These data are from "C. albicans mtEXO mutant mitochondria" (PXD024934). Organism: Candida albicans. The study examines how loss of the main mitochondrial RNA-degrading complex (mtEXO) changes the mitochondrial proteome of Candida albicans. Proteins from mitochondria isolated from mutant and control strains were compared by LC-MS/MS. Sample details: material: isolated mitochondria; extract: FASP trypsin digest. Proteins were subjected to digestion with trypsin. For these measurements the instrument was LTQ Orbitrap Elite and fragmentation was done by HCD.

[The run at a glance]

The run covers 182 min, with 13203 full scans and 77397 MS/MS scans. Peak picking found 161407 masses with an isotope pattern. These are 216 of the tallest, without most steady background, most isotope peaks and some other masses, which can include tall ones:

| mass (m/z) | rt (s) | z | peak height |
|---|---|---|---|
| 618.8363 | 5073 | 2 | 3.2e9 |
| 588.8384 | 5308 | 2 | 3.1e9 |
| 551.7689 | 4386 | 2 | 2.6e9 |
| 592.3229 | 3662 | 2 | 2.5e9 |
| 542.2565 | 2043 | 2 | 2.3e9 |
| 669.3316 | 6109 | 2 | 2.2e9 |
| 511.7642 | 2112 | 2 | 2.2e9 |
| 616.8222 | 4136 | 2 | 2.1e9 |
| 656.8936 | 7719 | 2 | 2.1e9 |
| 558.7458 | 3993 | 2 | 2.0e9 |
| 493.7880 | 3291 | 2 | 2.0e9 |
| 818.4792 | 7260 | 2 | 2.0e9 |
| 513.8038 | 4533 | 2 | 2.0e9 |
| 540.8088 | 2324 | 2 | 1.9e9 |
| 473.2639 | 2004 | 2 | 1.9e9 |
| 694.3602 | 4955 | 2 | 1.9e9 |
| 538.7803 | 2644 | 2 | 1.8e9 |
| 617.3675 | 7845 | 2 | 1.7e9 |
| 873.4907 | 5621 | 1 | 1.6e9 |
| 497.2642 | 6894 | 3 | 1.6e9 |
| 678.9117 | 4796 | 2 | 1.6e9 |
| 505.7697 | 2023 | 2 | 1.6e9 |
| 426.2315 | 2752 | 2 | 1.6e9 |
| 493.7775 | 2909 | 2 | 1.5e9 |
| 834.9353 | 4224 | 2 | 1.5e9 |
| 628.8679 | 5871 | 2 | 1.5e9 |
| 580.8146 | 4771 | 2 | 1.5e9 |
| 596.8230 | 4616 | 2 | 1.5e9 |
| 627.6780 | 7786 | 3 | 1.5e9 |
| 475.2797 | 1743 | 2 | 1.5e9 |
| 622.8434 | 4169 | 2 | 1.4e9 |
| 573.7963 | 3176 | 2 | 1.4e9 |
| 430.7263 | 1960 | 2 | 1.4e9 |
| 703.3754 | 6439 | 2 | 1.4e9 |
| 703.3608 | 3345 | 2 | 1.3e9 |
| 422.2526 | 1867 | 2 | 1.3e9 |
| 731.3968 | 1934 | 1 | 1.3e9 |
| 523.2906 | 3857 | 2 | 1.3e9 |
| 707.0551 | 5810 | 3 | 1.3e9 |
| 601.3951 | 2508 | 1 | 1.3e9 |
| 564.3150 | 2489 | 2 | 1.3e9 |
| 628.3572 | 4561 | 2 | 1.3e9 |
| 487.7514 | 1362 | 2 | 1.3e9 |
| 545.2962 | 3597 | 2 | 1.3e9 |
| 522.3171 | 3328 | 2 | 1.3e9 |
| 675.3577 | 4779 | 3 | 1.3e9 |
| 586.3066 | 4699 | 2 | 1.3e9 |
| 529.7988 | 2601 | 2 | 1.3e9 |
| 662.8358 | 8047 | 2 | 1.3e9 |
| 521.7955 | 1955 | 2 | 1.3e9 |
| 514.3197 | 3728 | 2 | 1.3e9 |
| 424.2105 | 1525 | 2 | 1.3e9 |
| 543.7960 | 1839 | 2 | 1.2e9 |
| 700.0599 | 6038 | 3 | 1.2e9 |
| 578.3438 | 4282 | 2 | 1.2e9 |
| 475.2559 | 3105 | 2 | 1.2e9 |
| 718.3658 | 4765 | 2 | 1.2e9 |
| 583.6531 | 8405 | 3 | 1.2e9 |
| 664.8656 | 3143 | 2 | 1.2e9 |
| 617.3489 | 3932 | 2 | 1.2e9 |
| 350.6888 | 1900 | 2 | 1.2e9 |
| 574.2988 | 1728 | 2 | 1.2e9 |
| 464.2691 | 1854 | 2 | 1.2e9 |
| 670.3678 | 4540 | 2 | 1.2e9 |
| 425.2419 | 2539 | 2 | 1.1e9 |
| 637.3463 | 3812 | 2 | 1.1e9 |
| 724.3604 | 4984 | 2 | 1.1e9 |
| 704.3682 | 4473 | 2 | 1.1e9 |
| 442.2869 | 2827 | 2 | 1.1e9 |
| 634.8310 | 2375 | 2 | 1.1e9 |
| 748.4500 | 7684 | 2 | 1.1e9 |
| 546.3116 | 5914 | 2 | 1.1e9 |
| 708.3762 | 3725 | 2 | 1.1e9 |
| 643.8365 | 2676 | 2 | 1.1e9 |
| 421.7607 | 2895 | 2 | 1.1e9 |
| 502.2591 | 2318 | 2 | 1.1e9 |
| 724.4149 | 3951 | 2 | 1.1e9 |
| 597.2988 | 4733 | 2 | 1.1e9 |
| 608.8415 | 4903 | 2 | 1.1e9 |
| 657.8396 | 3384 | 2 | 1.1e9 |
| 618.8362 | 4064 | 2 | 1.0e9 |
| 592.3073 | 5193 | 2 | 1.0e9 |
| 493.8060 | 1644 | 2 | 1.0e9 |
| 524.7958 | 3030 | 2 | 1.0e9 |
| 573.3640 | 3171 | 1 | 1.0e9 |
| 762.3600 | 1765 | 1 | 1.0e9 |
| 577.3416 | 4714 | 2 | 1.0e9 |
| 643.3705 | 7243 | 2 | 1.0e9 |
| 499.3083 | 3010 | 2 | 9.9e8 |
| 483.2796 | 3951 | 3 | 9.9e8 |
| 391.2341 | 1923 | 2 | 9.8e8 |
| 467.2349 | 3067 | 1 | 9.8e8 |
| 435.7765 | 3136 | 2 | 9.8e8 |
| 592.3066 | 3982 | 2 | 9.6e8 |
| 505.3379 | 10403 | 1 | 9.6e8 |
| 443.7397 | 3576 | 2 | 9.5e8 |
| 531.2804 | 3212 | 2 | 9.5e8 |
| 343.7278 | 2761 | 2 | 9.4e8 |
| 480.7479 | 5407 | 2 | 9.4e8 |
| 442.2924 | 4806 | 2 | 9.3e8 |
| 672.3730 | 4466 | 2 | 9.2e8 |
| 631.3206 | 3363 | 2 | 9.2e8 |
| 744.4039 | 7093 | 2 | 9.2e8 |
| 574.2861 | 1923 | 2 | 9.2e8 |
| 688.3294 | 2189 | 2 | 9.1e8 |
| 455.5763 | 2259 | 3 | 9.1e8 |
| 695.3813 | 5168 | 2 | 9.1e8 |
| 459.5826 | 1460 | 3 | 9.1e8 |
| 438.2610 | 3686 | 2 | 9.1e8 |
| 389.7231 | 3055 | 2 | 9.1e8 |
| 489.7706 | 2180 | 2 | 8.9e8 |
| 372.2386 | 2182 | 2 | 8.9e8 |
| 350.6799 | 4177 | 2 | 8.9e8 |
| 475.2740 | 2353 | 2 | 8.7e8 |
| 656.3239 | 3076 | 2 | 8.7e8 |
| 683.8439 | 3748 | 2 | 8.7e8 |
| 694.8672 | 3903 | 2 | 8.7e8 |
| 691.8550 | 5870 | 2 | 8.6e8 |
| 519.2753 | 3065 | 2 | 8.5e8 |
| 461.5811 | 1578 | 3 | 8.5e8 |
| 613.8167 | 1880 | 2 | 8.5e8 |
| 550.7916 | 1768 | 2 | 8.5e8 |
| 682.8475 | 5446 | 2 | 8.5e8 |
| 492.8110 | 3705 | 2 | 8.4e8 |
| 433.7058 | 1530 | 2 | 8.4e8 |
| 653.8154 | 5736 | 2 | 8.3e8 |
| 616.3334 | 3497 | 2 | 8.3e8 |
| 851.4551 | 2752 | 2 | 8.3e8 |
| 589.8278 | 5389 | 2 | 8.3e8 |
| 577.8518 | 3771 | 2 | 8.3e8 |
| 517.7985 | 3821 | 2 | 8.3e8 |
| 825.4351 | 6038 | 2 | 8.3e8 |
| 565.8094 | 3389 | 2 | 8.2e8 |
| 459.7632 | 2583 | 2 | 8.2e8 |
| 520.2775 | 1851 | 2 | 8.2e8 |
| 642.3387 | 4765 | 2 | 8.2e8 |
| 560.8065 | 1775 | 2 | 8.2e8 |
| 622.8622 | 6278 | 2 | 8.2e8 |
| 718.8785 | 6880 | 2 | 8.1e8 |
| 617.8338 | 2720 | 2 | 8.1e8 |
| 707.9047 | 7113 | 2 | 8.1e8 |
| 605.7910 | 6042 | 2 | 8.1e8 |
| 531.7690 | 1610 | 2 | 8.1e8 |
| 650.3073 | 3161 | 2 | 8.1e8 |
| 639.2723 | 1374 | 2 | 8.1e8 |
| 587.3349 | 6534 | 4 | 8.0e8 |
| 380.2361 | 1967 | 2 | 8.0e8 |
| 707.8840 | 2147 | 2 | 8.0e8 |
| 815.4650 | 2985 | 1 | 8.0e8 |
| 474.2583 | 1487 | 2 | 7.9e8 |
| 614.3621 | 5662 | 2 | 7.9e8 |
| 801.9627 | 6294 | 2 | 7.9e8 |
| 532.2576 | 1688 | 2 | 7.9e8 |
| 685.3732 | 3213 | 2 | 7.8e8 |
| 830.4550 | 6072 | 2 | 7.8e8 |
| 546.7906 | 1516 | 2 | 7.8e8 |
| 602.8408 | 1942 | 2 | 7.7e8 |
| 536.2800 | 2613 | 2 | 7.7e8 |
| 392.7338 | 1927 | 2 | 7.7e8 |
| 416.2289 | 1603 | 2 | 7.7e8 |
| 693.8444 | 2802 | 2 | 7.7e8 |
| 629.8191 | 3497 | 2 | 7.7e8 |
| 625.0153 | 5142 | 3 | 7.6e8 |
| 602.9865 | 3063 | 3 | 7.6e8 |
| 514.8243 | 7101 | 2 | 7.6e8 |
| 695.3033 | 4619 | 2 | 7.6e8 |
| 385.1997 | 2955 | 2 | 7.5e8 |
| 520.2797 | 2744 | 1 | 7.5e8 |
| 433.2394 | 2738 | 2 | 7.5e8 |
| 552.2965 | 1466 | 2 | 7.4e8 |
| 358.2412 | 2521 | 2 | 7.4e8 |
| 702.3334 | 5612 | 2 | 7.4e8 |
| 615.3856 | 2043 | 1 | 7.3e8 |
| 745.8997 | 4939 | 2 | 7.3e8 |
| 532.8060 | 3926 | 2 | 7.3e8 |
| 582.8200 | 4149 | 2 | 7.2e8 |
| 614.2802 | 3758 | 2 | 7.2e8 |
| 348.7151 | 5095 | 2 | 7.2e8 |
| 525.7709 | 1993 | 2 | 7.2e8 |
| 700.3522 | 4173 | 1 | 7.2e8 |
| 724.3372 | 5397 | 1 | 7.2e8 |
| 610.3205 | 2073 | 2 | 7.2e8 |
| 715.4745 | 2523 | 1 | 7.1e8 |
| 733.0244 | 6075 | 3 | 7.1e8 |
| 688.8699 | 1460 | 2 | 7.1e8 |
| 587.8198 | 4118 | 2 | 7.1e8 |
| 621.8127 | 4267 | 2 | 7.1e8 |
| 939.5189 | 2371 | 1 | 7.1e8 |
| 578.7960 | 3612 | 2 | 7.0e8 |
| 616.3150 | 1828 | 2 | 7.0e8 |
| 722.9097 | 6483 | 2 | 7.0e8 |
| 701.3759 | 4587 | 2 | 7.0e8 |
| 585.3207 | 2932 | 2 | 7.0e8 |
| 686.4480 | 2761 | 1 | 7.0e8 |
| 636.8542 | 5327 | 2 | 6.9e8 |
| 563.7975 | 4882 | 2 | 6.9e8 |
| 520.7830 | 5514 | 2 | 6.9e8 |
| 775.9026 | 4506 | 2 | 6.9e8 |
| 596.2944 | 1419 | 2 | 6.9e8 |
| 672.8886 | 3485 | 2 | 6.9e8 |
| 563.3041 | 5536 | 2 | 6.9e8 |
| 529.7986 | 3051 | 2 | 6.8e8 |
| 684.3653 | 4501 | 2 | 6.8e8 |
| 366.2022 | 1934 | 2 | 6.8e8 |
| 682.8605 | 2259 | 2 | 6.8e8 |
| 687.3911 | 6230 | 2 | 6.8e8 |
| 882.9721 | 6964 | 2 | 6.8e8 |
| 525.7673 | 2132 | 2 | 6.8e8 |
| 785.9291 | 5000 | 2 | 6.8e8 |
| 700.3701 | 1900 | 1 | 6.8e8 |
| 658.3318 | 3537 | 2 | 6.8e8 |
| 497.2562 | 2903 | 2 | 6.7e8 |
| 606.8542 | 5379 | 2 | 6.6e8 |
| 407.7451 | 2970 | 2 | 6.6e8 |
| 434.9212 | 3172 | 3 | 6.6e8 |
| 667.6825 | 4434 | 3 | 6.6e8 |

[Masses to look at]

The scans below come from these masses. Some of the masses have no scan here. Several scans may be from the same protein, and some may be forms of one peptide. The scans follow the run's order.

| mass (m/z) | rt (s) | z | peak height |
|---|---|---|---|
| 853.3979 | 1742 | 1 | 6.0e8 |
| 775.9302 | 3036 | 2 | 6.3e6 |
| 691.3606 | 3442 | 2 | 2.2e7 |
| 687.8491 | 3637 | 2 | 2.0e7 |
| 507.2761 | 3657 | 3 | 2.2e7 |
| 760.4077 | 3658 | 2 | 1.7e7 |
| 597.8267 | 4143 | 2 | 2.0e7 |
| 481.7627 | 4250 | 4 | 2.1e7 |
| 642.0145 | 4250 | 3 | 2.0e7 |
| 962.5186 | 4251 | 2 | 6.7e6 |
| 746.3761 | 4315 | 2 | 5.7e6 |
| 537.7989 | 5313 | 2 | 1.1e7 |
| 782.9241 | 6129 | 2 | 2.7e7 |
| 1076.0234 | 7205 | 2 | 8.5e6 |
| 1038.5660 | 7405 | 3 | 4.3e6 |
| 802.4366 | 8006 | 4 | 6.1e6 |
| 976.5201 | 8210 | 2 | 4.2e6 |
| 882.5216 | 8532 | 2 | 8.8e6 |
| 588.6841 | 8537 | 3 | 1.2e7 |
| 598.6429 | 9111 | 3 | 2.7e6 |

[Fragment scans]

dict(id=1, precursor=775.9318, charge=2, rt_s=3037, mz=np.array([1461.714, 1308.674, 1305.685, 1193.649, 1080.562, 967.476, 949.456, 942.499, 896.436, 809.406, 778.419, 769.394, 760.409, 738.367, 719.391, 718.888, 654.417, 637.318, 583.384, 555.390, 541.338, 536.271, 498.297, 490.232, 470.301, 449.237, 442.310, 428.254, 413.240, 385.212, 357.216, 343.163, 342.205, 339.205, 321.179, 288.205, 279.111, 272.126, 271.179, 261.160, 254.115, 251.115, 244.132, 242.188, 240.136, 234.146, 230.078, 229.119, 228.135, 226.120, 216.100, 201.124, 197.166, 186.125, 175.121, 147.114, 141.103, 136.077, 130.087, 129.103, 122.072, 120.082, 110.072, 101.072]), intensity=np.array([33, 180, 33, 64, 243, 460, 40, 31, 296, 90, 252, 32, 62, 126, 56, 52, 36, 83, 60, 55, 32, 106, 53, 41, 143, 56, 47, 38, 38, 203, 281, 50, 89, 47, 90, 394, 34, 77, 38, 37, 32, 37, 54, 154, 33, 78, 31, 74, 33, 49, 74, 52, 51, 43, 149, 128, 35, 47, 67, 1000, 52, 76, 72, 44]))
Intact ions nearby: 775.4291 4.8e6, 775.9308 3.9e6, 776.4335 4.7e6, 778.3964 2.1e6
Fragment assignments: 147.114 = y1 +K, 234.146 = y2 +S, 321.179 = y3 +S, 449.237 = y4 +Q, 536.271 = y5 +S, 637.318 = y6 +T, 738.367 = y7 +T, 809.406 = y8 +A, 896.436 = y9 +S, 967.476 = y10 +A, 1080.562 = y11 +L, 1193.649 = y12 +L, 1308.674 = y13 +D, 718.888 = y14^2 +K, 242.188 = b2 +LK, 357.216 = b3 +D, 470.301 = b4 +L, 583.384 = b5 +L, 654.417 = b6 +A, 129.103 = y1-H2O, 130.087 = y1-NH3, 339.205 = b3-H2O, 555.390 = a5, 201.124 = internal DL-CO, 216.100 = internal SQ, 229.119 = internal DL, 244.132 = internal KD, 342.205 = internal DLL, 413.240 = internal DLLA, 101.072 = Imm-Q, 719.391 = y14^2 isotope
Proposed peptide: LKDLLASATTSQSSK via the M+1 peak - 0.99
From: Protein kinase domain-containing protein (CAALFM_CR07700WA, A0A1D8PTJ6)

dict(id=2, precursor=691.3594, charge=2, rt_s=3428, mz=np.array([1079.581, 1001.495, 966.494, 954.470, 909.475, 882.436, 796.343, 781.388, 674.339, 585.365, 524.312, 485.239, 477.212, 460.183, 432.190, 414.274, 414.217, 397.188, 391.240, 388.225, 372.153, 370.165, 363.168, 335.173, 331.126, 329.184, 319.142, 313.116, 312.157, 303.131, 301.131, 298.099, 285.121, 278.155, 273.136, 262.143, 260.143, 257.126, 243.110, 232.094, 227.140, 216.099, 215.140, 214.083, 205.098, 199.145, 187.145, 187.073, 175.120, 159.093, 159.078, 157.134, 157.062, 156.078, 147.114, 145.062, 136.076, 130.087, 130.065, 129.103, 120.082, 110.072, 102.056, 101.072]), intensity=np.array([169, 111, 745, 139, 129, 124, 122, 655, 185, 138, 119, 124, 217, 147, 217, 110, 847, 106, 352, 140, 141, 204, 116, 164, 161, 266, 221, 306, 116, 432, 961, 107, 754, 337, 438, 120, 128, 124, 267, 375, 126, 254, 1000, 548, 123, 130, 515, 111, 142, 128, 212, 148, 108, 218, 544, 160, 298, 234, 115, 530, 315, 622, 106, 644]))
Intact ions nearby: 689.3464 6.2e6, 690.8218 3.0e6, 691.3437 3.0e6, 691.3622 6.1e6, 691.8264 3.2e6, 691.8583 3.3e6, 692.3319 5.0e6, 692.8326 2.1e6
Fragment assignments: 147.114 = y1 +K, 524.312 = y4 +TYI, 909.475 = y8, 966.494 = y9 +G, 1079.581 = y10 +I, 145.062 = b2 +SG, 232.094 = b3 +S, 303.131 = b4 +A, 129.103 = y1-H2O, 130.087 = y1-NH3, 214.083 = b3-H2O, 285.121 = b4-H2O, 216.099 = internal GSA, 329.184 = internal GSAI, 101.072 = Imm-Q, 102.056 = Imm-E, 136.076 = Imm-Y
Proposed peptide: SGSAIGGEAQTYIK - 0.90
From: GTP:AMP phosphotransferase, mitochondrial (ADK2, A0A1D8PQH7)

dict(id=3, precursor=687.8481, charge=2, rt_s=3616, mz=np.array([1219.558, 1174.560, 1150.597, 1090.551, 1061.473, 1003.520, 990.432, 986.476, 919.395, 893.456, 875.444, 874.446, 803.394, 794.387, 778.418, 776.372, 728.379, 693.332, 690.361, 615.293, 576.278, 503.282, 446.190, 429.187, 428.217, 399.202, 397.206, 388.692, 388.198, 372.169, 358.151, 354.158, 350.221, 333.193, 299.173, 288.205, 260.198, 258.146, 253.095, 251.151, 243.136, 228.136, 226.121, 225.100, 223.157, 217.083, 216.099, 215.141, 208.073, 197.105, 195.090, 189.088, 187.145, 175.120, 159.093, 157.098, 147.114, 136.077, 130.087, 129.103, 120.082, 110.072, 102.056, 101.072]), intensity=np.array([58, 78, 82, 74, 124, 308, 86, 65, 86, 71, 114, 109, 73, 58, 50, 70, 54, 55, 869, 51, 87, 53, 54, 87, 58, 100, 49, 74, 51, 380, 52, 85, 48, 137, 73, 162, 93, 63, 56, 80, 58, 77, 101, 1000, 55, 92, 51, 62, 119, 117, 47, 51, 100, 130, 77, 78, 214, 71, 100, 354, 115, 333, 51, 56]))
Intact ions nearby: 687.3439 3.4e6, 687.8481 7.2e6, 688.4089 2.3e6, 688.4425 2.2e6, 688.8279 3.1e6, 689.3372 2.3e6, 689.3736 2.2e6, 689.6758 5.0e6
Fragment assignments: 147.114 = y1 +K, 503.282 = y4 +NIE, 778.418 = y6 +FQ, 1003.520 = y8 +PQ, 1150.597 = y9 +F, 225.100 = b2 +SH, 372.169 = b3 +F, 129.103 = y1-H2O, 130.087 = y1-NH3, 258.146 = y2-H2O, 354.158 = b3-H2O, 197.105 = a2, 615.293 = internal PQFQN, 728.379 = internal PQFQNI, 101.072 = Imm-Q, 102.056 = Imm-E, 110.072 = Imm-H, 120.082 = Imm-F
Proposed peptide: SHFPQFQNIEK - 0.99
From: Protein kinase domain-containing protein (CAALFM_CR07700WA, A0A1D8PTJ6)

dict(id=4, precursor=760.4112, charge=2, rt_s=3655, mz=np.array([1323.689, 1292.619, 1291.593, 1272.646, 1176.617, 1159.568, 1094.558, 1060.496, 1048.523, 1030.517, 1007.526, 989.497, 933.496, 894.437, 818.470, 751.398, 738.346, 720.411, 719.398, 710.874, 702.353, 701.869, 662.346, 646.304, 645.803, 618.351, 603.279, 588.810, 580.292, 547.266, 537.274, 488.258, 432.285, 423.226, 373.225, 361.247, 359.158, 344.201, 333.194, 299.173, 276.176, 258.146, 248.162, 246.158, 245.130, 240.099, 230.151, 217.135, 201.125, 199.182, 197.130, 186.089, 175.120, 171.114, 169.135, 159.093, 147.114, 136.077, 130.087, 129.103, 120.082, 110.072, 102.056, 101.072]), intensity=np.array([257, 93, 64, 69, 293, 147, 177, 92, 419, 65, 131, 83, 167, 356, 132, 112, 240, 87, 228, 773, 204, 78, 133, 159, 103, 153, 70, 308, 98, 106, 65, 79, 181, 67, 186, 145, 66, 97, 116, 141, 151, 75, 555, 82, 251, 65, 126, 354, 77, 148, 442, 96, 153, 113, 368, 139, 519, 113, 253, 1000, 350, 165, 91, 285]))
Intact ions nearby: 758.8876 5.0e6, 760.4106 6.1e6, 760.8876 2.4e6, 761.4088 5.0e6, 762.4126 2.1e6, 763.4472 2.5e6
Fragment assignments: 147.114 = y1 +K, 248.162 = y2 +T, 361.247 = y3 +L, 432.285 = y4 +A, 618.351 = y6 +GE, 719.398 = y7 +T, 818.470 = y8 +V, 933.496 = y9 +D, 1048.523 = y10 +D, 1176.617 = y11 +K, 588.810 = y11^2, 1323.689 = y12 +F, 662.346 = y12^2, 710.874 = y13^2 +P, 197.130 = b2 +VP, 344.201 = b3 +F, 702.353 = b6 +KDD, 1159.568 = b11, 580.292 = b11^2, 1272.646 = b12 +L, 129.103 = y1-H2O, 130.087 = y1-NH3, 230.151 = y2-H2O, 1030.517 = y10-H2O, 701.869 = y13-H2O^2, 169.135 = a2, 751.398 = parent-H2O^2, 201.125 = internal VT, 217.135 = internal PF-CO, 245.130 = internal PF, 258.146 = internal VTG, 359.158 = internal KDD, 373.225 = internal PFK, 603.279 = internal PFKDD, 102.056 = Imm-E, 120.082 = Imm-F
Proposed peptide: VPFKDDVTGEALTK - 0.99
From: GTP:AMP phosphotransferase, mitochondrial (ADK2, A0A1D8PQH7)
Likely interfering peptide: LGQQSLGVSNNFEK [z=2] - 171.114 = b2, 299.173 = b3, 423.226 = y3, 537.274 = y4, 738.346 = y6, 894.437 = y8, 1007.526 = y9, 1094.558 = y10

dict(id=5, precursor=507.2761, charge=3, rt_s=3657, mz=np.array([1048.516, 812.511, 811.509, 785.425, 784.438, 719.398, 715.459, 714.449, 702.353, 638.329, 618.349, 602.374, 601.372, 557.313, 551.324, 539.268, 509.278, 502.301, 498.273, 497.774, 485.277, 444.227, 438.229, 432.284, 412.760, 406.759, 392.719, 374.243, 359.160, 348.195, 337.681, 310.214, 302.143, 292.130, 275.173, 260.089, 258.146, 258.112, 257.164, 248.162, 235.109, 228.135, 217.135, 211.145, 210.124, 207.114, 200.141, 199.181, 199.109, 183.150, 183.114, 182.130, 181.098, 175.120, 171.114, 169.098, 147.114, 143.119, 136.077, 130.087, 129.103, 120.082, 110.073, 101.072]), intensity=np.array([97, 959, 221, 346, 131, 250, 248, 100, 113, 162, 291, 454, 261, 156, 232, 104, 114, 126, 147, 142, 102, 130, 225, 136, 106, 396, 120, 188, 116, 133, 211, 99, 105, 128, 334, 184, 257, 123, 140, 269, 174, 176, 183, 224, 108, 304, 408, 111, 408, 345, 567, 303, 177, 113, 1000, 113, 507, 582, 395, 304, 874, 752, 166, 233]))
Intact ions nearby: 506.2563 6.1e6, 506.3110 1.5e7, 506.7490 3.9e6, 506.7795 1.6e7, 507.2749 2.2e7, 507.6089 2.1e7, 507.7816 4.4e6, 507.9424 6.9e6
The same neutral mass as scan 4, in a different charge state and at about the same time. Recurring here: scan 4's b6, y1, y2, y4, y6, y7 and y10.
Fragment assignments: 147.114 = y1 +K, 248.162 = y2 +T, 432.284 = y4 +AL, 618.349 = y6 +GE, 719.398 = y7 +T, 1048.516 = y10 +DDV, 702.353 = b6, 129.103 = y1-H2O, 130.087 = y1-NH3, 228.135 = b4-NH3^2, 120.082 = Imm-F
Proposed peptide: VPFKDDVTGEALTK - 0.99
From: GTP:AMP phosphotransferase, mitochondrial (ADK2, A0A1D8PQH7)

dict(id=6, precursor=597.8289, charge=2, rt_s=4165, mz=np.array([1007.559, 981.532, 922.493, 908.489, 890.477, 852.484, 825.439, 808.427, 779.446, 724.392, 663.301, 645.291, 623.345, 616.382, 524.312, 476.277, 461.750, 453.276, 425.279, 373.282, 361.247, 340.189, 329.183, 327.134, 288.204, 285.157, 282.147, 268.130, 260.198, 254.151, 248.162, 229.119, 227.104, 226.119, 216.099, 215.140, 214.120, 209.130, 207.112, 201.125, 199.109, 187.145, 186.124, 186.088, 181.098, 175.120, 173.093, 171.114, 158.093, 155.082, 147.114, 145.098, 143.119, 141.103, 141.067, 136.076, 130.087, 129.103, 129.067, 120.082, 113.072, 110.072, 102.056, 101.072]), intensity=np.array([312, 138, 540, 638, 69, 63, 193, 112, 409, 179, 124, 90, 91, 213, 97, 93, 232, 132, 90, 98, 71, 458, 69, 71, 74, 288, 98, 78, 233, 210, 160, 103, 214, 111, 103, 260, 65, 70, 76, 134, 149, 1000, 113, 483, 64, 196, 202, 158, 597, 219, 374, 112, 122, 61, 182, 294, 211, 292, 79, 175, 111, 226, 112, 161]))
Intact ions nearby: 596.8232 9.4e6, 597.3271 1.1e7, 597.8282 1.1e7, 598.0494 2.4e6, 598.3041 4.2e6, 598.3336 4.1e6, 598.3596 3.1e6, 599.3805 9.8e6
Fragment assignments: 147.114 = y1 +K, 260.198 = y2 +I, 476.277 = y4 +SE, 623.345 = y5 +F, 724.392 = y6 +T, 825.439 = y7 +T, 922.493 = y8 +P, 461.750 = y8^2, 173.093 = b2 +AT, 129.103 = y1-H2O, 130.087 = y1-NH3, 155.082 = b2-H2O, 254.151 = b3-H2O, 145.098 = a2, 663.301 = internal PTTFSE, 102.056 = Imm-E, 120.082 = Imm-F
Proposed peptide: ATVPTTFSEIK via the M+1 peak - 0.99
From: Protein kinase domain-containing protein (CAALFM_CR07700WA, A0A1D8PTJ6)

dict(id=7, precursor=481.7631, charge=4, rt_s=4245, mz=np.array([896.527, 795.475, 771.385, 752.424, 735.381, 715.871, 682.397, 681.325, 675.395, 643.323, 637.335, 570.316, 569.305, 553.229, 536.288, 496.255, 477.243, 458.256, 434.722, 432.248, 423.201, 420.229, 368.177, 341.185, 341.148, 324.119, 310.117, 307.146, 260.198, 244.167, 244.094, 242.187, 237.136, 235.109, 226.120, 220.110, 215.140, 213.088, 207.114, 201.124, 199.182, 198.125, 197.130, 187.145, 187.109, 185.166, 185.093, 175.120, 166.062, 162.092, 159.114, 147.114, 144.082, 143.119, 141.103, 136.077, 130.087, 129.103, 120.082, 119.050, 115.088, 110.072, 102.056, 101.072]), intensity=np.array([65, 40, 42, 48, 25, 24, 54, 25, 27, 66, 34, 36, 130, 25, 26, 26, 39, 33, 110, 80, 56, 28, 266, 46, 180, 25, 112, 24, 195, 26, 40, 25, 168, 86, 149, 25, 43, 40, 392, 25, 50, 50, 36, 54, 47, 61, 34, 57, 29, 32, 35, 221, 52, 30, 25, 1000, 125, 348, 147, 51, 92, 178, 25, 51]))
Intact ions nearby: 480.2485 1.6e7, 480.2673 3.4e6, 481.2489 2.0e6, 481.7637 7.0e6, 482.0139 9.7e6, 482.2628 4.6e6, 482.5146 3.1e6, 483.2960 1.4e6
Fragment assignments: 147.114 = y1 +K, 260.198 = y2 +L, 432.248 = y4 +GD, 569.305 = y5 +H, 682.397 = y6 +I, 795.475 = y7 +L, 896.527 = y8 +T, 675.395 = y12^2, 235.109 = b2 +YA, 129.103 = y1-H2O, 130.087 = y1-NH3, 242.187 = y2-H2O, 207.114 = a2, 185.093 = internal DP-CO, 187.145 = internal LT-CO, 197.130 = internal LT-H2O, 198.125 = internal PQ-CO, 213.088 = internal DP, 215.140 = internal LT, 226.120 = internal PQ, 244.094 = internal QD, 310.117 = internal HGD, 341.148 = internal PQD, 341.185 = internal PDK, 423.201 = internal IHGD, 553.229 = internal PQDPD, 681.325 = internal PQDPDK, 101.072 = Imm-Q, 110.072 = Imm-H, 136.077 = Imm-Y
Proposed peptide: YAPQDPDKLTLIHGDLK - 0.99
From: Protein kinase domain-containing protein (CAALFM_CR07700WA, A0A1D8PTJ6)

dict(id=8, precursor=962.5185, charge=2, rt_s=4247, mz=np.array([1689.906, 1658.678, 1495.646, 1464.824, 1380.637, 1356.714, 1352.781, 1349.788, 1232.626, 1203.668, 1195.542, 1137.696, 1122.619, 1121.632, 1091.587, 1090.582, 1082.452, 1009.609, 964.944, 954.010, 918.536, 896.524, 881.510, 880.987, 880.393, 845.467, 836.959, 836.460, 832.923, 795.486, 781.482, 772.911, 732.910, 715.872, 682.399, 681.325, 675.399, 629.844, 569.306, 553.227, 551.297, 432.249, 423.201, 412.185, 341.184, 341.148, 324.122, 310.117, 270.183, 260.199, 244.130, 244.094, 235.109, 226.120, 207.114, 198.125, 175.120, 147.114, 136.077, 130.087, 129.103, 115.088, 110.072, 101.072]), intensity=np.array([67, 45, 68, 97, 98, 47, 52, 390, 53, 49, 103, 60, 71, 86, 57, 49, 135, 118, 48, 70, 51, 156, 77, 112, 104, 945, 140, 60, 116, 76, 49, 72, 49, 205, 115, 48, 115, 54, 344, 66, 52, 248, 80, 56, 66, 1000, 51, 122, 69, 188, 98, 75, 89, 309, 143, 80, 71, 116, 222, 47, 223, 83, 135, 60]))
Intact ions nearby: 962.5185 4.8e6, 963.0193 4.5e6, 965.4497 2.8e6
Same neutral mass as scan 7, in a different charge state and at about the same time. Shared peaks include that scan's y1, y2, y4, y5, y6, y7, y8 and y12^2.
Fragment assignments: 147.114 = y1 +K, 260.199 = y2 +L, 432.249 = y4 +GD, 569.306 = y5 +H, 682.399 = y6 +I, 795.486 = y7 +L, 896.524 = y8 +T, 1009.609 = y9 +L, 1137.696 = y10 +K, 1349.788 = y12 +PD, 675.399 = y12^2, 1464.824 = y13 +D, 732.910 = y13^2, 845.467 = y15^2 +PQ, 880.987 = y16^2 +A, 235.109 = b2 +YA, 832.923 = b15^2, 129.103 = y1-H2O, 130.087 = y1-NH3, 551.297 = y5-H2O, 836.460 = y15-H2O^2, 836.959 = y15-NH3^2, 207.114 = a2, 954.010 = parent-NH3^2, 198.125 = internal PQ-CO, 226.120 = internal PQ, 244.094 = internal QD, 244.130 = internal DK, 310.117 = internal HGD, 341.148 = internal PQD, 341.184 = internal PDK, 412.185 = internal APQD, 423.201 = internal IHGD, 553.227 = internal PQDPD, 681.325 = internal PQDPDK, 101.072 = Imm-Q, 110.072 = Imm-H, 136.077 = Imm-Y
Proposed peptide: YAPQDPDKLTLIHGDLK - 0.99
From: Protein kinase domain-containing protein (CAALFM_CR07700WA, A0A1D8PTJ6)

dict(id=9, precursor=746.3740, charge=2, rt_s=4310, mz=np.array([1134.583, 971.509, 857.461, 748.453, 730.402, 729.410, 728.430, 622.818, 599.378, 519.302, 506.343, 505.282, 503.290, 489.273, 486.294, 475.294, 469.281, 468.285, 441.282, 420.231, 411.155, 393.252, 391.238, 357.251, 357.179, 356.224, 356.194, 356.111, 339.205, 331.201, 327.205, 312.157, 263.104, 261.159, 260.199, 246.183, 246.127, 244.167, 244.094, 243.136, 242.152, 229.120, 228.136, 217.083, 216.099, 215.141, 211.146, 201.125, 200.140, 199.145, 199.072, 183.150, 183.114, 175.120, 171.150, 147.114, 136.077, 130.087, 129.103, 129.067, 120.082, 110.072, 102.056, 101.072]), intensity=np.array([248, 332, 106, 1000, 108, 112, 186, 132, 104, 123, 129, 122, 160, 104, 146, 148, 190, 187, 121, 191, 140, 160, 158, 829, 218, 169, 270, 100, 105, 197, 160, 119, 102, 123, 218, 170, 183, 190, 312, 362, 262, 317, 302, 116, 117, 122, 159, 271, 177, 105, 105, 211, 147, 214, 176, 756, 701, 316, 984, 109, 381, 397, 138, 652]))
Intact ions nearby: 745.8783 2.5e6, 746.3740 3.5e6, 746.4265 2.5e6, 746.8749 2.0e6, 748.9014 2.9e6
Fragment assignments: 147.114 = y1 +K, 260.199 = y2 +L, 357.251 = y3 +P, 486.294 = y4 +E, 599.378 = y5 +I, 728.430 = y6 +E, 857.461 = y7 +E, 971.509 = y8 +N, 1134.583 = y9 +Y, 229.120 = b2 +LD, 357.179 = b3 +Q, 129.103 = y1-H2O, 130.087 = y1-NH3, 468.285 = y4-H2O, 420.231 = y7-H2O^2, 622.818 = y10-H2O^2, 201.125 = a2, 101.072 = Imm-Q, 102.056 = Imm-E, 136.077 = Imm-Y
Proposed peptide: LDQYNEEIEPLK via the M+1 peak - 0.99
From: GTP:AMP phosphotransferase, mitochondrial (ADK2, A0A1D8PQH7)

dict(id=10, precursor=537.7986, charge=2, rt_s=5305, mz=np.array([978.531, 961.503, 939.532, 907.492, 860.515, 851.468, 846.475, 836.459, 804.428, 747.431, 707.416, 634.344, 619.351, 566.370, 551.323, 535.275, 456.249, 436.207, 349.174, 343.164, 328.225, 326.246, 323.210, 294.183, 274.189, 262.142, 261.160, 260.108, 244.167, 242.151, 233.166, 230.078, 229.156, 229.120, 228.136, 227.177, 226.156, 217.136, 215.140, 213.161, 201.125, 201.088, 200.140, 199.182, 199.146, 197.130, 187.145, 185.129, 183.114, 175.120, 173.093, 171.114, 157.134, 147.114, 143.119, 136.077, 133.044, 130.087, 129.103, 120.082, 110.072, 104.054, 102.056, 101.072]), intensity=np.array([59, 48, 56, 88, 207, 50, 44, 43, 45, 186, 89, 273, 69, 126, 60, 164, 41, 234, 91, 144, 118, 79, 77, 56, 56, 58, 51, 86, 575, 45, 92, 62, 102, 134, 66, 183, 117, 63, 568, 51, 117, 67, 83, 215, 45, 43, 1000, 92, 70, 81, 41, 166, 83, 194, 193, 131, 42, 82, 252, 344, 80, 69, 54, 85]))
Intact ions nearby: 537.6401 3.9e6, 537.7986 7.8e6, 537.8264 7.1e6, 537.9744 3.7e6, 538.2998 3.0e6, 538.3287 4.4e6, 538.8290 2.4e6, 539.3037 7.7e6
Fragment assignments: 147.114 = y1 +K, 244.167 = y2 +P, 619.351 = y5 +LFD, 846.475 = y7 +NI, 961.503 = y8 +D, 229.120 = b2 +ID, 343.164 = b3 +N, 456.249 = b4 +I, 129.103 = y1-H2O, 130.087 = y1-NH3, 226.156 = y2-H2O, 551.323 = b5-H2O, 201.125 = a2, 120.082 = Imm-F
Proposed peptide: IDNILFDPK - 0.99
From: Protein kinase domain-containing protein (CAALFM_CR07700WA, A0A1D8PTJ6)
Likely interfering peptide: TLLIVVSSDK [z=2] - 215.140 = b2, 262.142 = y2, 328.225 = b3, 349.174 = y3, 436.207 = y4, 535.275 = y5, 634.344 = y6, 747.431 = y7, 860.515 = y8

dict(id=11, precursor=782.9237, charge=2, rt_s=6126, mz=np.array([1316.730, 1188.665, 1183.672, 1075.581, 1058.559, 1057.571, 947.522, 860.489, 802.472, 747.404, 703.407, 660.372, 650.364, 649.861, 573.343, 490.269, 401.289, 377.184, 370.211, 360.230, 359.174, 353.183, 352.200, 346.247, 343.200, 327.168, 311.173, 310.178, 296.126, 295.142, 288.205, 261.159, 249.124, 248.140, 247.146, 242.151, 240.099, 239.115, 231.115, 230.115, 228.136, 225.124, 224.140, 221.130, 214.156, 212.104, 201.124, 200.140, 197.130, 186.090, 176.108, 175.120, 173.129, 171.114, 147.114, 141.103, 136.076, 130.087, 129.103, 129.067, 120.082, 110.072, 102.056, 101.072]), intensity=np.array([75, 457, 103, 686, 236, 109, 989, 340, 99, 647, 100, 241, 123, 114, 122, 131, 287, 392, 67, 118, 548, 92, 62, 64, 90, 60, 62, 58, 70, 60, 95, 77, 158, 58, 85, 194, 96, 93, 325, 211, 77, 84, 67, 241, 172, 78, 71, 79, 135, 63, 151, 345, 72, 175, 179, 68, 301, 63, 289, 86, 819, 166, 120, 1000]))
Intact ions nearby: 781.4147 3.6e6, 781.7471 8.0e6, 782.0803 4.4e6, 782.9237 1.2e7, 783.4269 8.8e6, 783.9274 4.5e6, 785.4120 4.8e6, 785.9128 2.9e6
Fragment assignments: 175.120 = y1 +R, 288.205 = y2 +L, 401.289 = y3 +I, 573.343 = y5 +GD, 660.372 = y6 +S, 747.404 = y7 +S, 860.489 = y8 +L, 947.522 = y9 +S, 1075.581 = y10 +Q, 1188.665 = y11 +L, 1316.730 = y12 +Q, 249.124 = b2 +FT, 377.184 = b3 +Q, 490.269 = b4 +L, 1057.571 = y10-H2O, 1058.559 = y10-NH3, 649.861 = y12-H2O^2, 231.115 = b2-H2O, 359.174 = b3-H2O, 221.130 = a2, 173.129 = internal SL-CO, 201.124 = internal SL, 212.104 = internal TQ-H2O, 214.156 = internal QL-CO, 230.115 = internal TQ, 242.151 = internal QL, 343.200 = internal TQL, 370.211 = internal QLQ, 101.072 = Imm-Q, 120.082 = Imm-F, 650.364 = y12-H2O^2 isotope
Proposed peptide: FTQLQSLSSGDILR - 0.99
From: GTP:AMP phosphotransferase, mitochondrial (ADK2, A0A1D8PQH7)
Likely interfering peptide: LGGPTLESTEEQANLVDEIAKK [z=3] - 147.114 = y1, 171.114 = b2, 228.136 = b3, 346.247 = y3, 703.407 = y6, 802.472 = y7

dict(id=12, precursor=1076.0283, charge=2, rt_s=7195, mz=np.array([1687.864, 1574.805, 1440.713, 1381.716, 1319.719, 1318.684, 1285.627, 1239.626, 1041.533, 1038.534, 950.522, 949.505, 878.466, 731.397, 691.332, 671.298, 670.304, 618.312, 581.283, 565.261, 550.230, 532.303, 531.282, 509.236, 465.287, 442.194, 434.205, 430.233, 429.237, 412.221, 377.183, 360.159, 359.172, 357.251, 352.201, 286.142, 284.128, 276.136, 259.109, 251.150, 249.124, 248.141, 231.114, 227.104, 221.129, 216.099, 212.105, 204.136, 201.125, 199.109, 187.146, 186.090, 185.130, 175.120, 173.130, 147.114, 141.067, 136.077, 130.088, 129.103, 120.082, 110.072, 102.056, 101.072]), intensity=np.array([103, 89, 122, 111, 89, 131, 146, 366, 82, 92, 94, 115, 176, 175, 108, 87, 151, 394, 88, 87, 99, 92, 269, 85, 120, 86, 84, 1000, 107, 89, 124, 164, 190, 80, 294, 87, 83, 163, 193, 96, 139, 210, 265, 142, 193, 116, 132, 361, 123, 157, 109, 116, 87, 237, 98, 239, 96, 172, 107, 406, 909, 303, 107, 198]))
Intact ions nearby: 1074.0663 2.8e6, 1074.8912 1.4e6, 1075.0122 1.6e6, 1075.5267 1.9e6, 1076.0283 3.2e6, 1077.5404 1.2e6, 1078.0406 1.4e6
Fragment assignments: 147.114 = y1 +K, 204.136 = y2 +G, 430.233 = y4 +PE, 531.282 = y5 +T, 618.312 = y6 +S, 731.397 = y7 +L, 878.466 = y8 +F, 1041.533 = y9 +Y, 1239.626 = y11 +PT, 1440.713 = y13 +SN, 276.136 = b2 +QF, 377.183 = b3 +T, 581.283 = b5 +FG, 129.103 = y1-H2O, 130.088 = y1-NH3, 412.221 = y4-H2O, 259.109 = b2-NH3, 359.172 = b3-H2O, 360.159 = b3-NH3, 691.332 = b6-H2O, 101.072 = a1, 248.141 = a2, 173.130 = internal LS-CO, 186.090 = internal GQ, 199.109 = internal PT, 201.125 = internal LS, 212.105 = internal NP, 216.099 = internal QS, 221.129 = internal FT-CO, 227.104 = internal PE, 231.114 = internal FT-H2O, 249.124 = internal FT, 284.128 = internal PEG, 286.142 = internal STP, 434.205 = internal TFGQ, 102.056 = Imm-E, 120.082 = Imm-F, 136.077 = Imm-Y
Proposed peptide: QFTFGQSNPTYFLSTPEGK via the M+2 peak - 0.99
From: Protein kinase domain-containing protein (CAALFM_CR07700WA, A0A1D8PTJ6)

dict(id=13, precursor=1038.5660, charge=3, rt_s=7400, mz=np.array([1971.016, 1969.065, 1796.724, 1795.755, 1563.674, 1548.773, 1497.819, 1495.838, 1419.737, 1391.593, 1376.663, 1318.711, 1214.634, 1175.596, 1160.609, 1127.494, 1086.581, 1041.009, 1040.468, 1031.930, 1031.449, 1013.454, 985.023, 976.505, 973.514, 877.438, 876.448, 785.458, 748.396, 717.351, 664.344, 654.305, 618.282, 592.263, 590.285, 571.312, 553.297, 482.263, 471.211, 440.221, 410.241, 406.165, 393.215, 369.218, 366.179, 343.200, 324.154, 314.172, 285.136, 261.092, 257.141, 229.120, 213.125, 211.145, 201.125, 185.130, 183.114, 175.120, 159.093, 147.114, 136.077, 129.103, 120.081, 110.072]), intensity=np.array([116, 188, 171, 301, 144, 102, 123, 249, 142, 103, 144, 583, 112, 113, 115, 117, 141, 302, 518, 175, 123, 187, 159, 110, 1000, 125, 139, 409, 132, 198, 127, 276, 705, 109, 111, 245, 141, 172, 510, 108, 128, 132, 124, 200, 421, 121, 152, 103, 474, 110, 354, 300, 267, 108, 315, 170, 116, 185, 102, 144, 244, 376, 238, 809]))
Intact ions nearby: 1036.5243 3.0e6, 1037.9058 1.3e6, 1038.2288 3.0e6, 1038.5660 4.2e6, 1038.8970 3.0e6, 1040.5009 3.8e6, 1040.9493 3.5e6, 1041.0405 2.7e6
Fragment assignments: none made
Proposed peptide: unidentified

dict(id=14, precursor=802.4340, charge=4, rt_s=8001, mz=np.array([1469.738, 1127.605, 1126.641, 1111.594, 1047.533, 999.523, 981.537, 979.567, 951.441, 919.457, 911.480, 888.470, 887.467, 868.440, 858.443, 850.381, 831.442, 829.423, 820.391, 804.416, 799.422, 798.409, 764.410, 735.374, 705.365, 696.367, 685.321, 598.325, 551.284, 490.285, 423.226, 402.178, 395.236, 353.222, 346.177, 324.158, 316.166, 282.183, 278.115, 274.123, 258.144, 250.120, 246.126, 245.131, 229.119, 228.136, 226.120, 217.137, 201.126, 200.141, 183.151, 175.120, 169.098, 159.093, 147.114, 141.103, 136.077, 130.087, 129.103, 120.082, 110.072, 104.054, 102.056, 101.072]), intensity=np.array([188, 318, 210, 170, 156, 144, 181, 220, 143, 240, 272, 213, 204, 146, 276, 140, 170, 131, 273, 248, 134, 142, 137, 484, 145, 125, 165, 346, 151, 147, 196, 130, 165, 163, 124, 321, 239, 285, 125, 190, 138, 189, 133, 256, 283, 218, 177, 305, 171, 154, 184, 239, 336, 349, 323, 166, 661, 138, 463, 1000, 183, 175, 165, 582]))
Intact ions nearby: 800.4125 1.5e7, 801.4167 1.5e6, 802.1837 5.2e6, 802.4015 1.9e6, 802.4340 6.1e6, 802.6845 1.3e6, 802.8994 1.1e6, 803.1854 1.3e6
Fragment assignments: none made
Proposed peptide: unknown

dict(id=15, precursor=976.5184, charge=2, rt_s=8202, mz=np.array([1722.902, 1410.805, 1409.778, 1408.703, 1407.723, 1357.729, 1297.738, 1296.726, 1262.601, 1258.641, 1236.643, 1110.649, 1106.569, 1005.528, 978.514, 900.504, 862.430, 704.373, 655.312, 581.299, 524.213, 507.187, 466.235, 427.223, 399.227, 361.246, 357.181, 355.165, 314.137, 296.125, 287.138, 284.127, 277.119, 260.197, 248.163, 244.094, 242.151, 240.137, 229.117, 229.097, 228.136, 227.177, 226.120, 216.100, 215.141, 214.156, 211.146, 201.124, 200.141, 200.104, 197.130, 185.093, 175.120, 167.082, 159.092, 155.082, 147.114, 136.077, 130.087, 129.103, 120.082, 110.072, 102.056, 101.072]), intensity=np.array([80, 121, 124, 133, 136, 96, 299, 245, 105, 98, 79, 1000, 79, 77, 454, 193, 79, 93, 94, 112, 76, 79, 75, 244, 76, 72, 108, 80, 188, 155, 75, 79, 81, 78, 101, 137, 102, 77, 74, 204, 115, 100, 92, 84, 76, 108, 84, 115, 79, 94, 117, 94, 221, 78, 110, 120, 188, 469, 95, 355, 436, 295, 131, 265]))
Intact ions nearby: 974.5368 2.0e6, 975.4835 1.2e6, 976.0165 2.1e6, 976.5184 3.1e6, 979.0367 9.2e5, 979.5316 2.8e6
Fragment assignments: 175.120 = y1 +R, 900.504 = y8, 1110.649 = y10 +PI, 1296.726 = y11 +W, 1409.778 = y12 +L, 1722.902 = y15 +PSE, 229.097 = b2 +NN, 655.312 = b6, 524.213 = b5-H2O, 296.125 = internal PSE-H2O, 314.137 = internal PSE, 427.223 = internal PSEL, 102.056 = Imm-E, 110.072 = Imm-H, 120.082 = Imm-F, 159.092 = Imm-W, 1297.738 = y11 isotope
Proposed peptide: NNPSELWPIGHTFGLLR via the M+1 peak - 0.80; something else - 0.20
From: Protein kinase domain-containing protein (CAALFM_CR07700WA, A0A1D8PTJ6), if the peptide is right

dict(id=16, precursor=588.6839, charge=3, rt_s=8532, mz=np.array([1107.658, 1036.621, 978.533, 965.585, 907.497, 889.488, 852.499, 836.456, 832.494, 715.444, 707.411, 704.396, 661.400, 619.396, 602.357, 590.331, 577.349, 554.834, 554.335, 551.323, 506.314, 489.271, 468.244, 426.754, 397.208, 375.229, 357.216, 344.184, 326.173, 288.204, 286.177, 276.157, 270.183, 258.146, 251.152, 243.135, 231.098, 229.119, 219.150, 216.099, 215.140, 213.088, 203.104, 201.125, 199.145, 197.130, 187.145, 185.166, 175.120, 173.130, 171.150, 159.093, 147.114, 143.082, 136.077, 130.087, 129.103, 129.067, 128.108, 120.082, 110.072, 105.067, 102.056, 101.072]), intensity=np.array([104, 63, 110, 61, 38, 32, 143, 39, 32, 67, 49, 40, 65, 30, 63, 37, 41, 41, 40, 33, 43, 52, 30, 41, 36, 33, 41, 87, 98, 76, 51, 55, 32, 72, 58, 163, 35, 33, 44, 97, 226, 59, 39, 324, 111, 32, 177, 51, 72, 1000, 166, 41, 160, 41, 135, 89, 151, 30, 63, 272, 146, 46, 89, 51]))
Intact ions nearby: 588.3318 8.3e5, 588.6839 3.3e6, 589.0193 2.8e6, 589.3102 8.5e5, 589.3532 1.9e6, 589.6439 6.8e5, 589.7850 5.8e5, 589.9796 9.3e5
Fragment assignments: 147.114 = y1 +K, 276.157 = y2 +E, 375.229 = y3 +V, 489.271 = y4 +N, 602.357 = y5 +L, 715.444 = y6 +L, 852.499 = y7 +H, 426.754 = y7^2, 965.585 = y8 +I, 1036.621 = y9 +A, 1107.658 = y10 +A, 554.335 = y10^2, 661.400 = y12^2 +TI, 201.125 = b2 +SI, 129.103 = y1-H2O, 130.087 = y1-NH3, 258.146 = y2-H2O, 357.216 = y3-H2O, 173.130 = a2, 143.082 = internal AA, 187.145 = internal TI-CO, 197.130 = internal TI-H2O, 203.104 = internal ET-CO, 213.088 = internal ET-H2O, 215.140 = internal TI, 229.119 = internal VE, 231.098 = internal ET, 243.135 = internal IE, 251.152 = internal IH, 286.177 = internal TIA, 326.173 = internal IET-H2O, 344.184 = internal IET, 102.056 = Imm-E, 110.072 = Imm-H, 554.834 = y10^2 isotope
Proposed peptide: SIIETIAAIHLLNVEK - 0.99
From: Protein kinase domain-containing protein (CAALFM_CR07700WA, A0A1D8PTJ6)

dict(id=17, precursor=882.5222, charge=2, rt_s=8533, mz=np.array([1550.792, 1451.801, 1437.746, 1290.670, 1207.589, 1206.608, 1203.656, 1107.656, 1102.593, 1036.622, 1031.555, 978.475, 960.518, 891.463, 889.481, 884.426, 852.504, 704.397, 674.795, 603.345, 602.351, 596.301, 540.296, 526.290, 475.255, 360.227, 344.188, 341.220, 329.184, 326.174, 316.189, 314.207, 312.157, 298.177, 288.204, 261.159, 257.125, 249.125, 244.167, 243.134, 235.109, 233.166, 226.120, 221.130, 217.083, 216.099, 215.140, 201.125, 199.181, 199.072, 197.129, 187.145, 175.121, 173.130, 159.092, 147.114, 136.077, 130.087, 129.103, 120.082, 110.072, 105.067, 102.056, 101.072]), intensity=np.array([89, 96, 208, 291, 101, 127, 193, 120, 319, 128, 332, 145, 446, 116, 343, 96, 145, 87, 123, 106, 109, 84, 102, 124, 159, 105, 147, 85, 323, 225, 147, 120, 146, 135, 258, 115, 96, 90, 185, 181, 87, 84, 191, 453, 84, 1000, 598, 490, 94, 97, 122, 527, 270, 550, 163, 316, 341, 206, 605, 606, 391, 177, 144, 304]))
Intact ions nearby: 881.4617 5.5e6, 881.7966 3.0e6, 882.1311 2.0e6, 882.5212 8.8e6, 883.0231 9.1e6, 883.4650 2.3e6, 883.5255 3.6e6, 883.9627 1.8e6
Same neutral mass as scan 16, at another charge and at about the same time. Shared peaks include that scan's b2, y1, y5, y7, y9 and y10.
Fragment assignments: 147.114 = y1 +K, 602.351 = y5, 852.504 = y7 +HL, 1036.622 = y9 +AI, 1107.656 = y10 +A, 201.125 = b2 +SI, 314.207 = b3 +I, 129.103 = y1-H2O, 130.087 = y1-NH3, 526.290 = b5-H2O, 173.130 = a2, 102.056 = Imm-E, 110.072 = Imm-H
Proposed peptide: SIIETIAAIHLLNVEK - 0.90
From: Protein kinase domain-containing protein (CAALFM_CR07700WA, A0A1D8PTJ6)

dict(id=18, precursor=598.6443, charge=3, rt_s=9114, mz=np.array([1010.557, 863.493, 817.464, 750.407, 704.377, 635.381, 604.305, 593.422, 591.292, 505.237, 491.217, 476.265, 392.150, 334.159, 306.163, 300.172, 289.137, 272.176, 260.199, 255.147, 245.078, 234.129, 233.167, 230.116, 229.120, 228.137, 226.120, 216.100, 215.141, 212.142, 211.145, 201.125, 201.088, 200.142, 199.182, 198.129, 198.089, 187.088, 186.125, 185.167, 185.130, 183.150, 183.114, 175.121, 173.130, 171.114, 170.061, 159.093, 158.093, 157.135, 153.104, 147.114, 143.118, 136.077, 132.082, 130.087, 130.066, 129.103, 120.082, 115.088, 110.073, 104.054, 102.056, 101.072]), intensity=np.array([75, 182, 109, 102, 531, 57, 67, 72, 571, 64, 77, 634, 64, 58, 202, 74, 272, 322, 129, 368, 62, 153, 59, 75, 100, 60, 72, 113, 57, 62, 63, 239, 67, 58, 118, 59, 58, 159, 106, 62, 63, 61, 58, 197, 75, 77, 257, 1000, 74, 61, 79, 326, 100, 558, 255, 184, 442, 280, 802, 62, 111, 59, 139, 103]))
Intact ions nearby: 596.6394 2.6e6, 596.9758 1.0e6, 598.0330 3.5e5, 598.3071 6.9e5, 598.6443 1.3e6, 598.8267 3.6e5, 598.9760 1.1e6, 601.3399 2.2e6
Fragment assignments: 175.121 = y1 +R, 272.176 = y2 +P, 476.265 = y4 +GF, 591.292 = y5 +D, 704.377 = y6 +L, 817.464 = y7 +L, 300.172 = b2 +WL, 158.093 = y1-NH3, 255.147 = y2-NH3, 198.089 = internal QS-H2O, 201.125 = internal LD-CO, 215.141 = internal LT, 216.100 = internal QS, 229.120 = internal LD, 230.116 = internal TQ, 101.072 = Imm-Q, 120.082 = Imm-F, 159.093 = Imm-W
Proposed peptide: WLTQSSSWLLDGFPR via the M+1 peak - 0.99
From: GTP:AMP phosphotransferase, mitochondrial (ADK2, A0A1D8PQH7)

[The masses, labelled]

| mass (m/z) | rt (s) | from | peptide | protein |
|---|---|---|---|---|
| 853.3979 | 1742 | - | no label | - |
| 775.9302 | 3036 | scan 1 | LKDLLASATTSQSSK via the M+1 peak | Protein kinase domain-containing protein (A0A1D8PTJ6) |
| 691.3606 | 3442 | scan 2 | SGSAIGGEAQTYIK | ADK2 |
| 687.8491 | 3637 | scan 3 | SHFPQFQNIEK | Protein kinase domain-containing protein (A0A1D8PTJ6) |
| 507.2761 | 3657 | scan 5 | VPFKDDVTGEALTK | ADK2 |
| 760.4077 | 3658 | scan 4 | VPFKDDVTGEALTK | ADK2 |
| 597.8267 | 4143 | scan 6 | ATVPTTFSEIK via the M+1 peak | Protein kinase domain-containing protein (A0A1D8PTJ6) |
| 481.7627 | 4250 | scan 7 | YAPQDPDKLTLIHGDLK | Protein kinase domain-containing protein (A0A1D8PTJ6) |
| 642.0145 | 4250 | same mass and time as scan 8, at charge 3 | YAPQDPDKLTLIHGDLK | Protein kinase domain-containing protein (A0A1D8PTJ6) |
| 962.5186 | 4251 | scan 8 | YAPQDPDKLTLIHGDLK | Protein kinase domain-containing protein (A0A1D8PTJ6) |
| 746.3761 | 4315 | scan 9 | LDQYNEEIEPLK via the M+1 peak | ADK2 |
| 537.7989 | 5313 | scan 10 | IDNILFDPK | Protein kinase domain-containing protein (A0A1D8PTJ6) |
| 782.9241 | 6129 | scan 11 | FTQLQSLSSGDILR | ADK2 |
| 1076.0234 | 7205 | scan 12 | QFTFGQSNPTYFLSTPEGK via the M+2 peak | Protein kinase domain-containing protein (A0A1D8PTJ6) |
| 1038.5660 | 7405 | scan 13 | no label | - |
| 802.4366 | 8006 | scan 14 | no label | - |
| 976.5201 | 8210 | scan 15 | NNPSELWPIGHTFGLLR via the M+1 peak (uncertain) | Protein kinase domain-containing protein (A0A1D8PTJ6), if the peptide is right |
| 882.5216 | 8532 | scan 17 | SIIETIAAIHLLNVEK | Protein kinase domain-containing protein (A0A1D8PTJ6) |
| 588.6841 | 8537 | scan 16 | SIIETIAAIHLLNVEK | Protein kinase domain-containing protein (A0A1D8PTJ6) |
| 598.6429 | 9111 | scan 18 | WLTQSSSWLLDGFPR via the M+1 peak | ADK2 |

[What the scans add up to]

- Scans 1, 3, 6, 7, 8, 10, 12, 16 and 17: 7 peptides of Protein kinase domain-containing protein (CAALFM_CR07700WA, A0A1D8PTJ6). These scans cover residues 18-32, 39-68, 161-176, 184-194 and 235-260 of its 403 residues. Scan 15 may belong here too.
- Scans 2, 4, 5, 9, 11 and 18: 5 peptides of GTP:AMP phosphotransferase, mitochondrial (ADK2, A0A1D8PQH7). These scans cover residues 27-40, 45-58, 81-95, 152-165 and 178-189 of its 222 residues.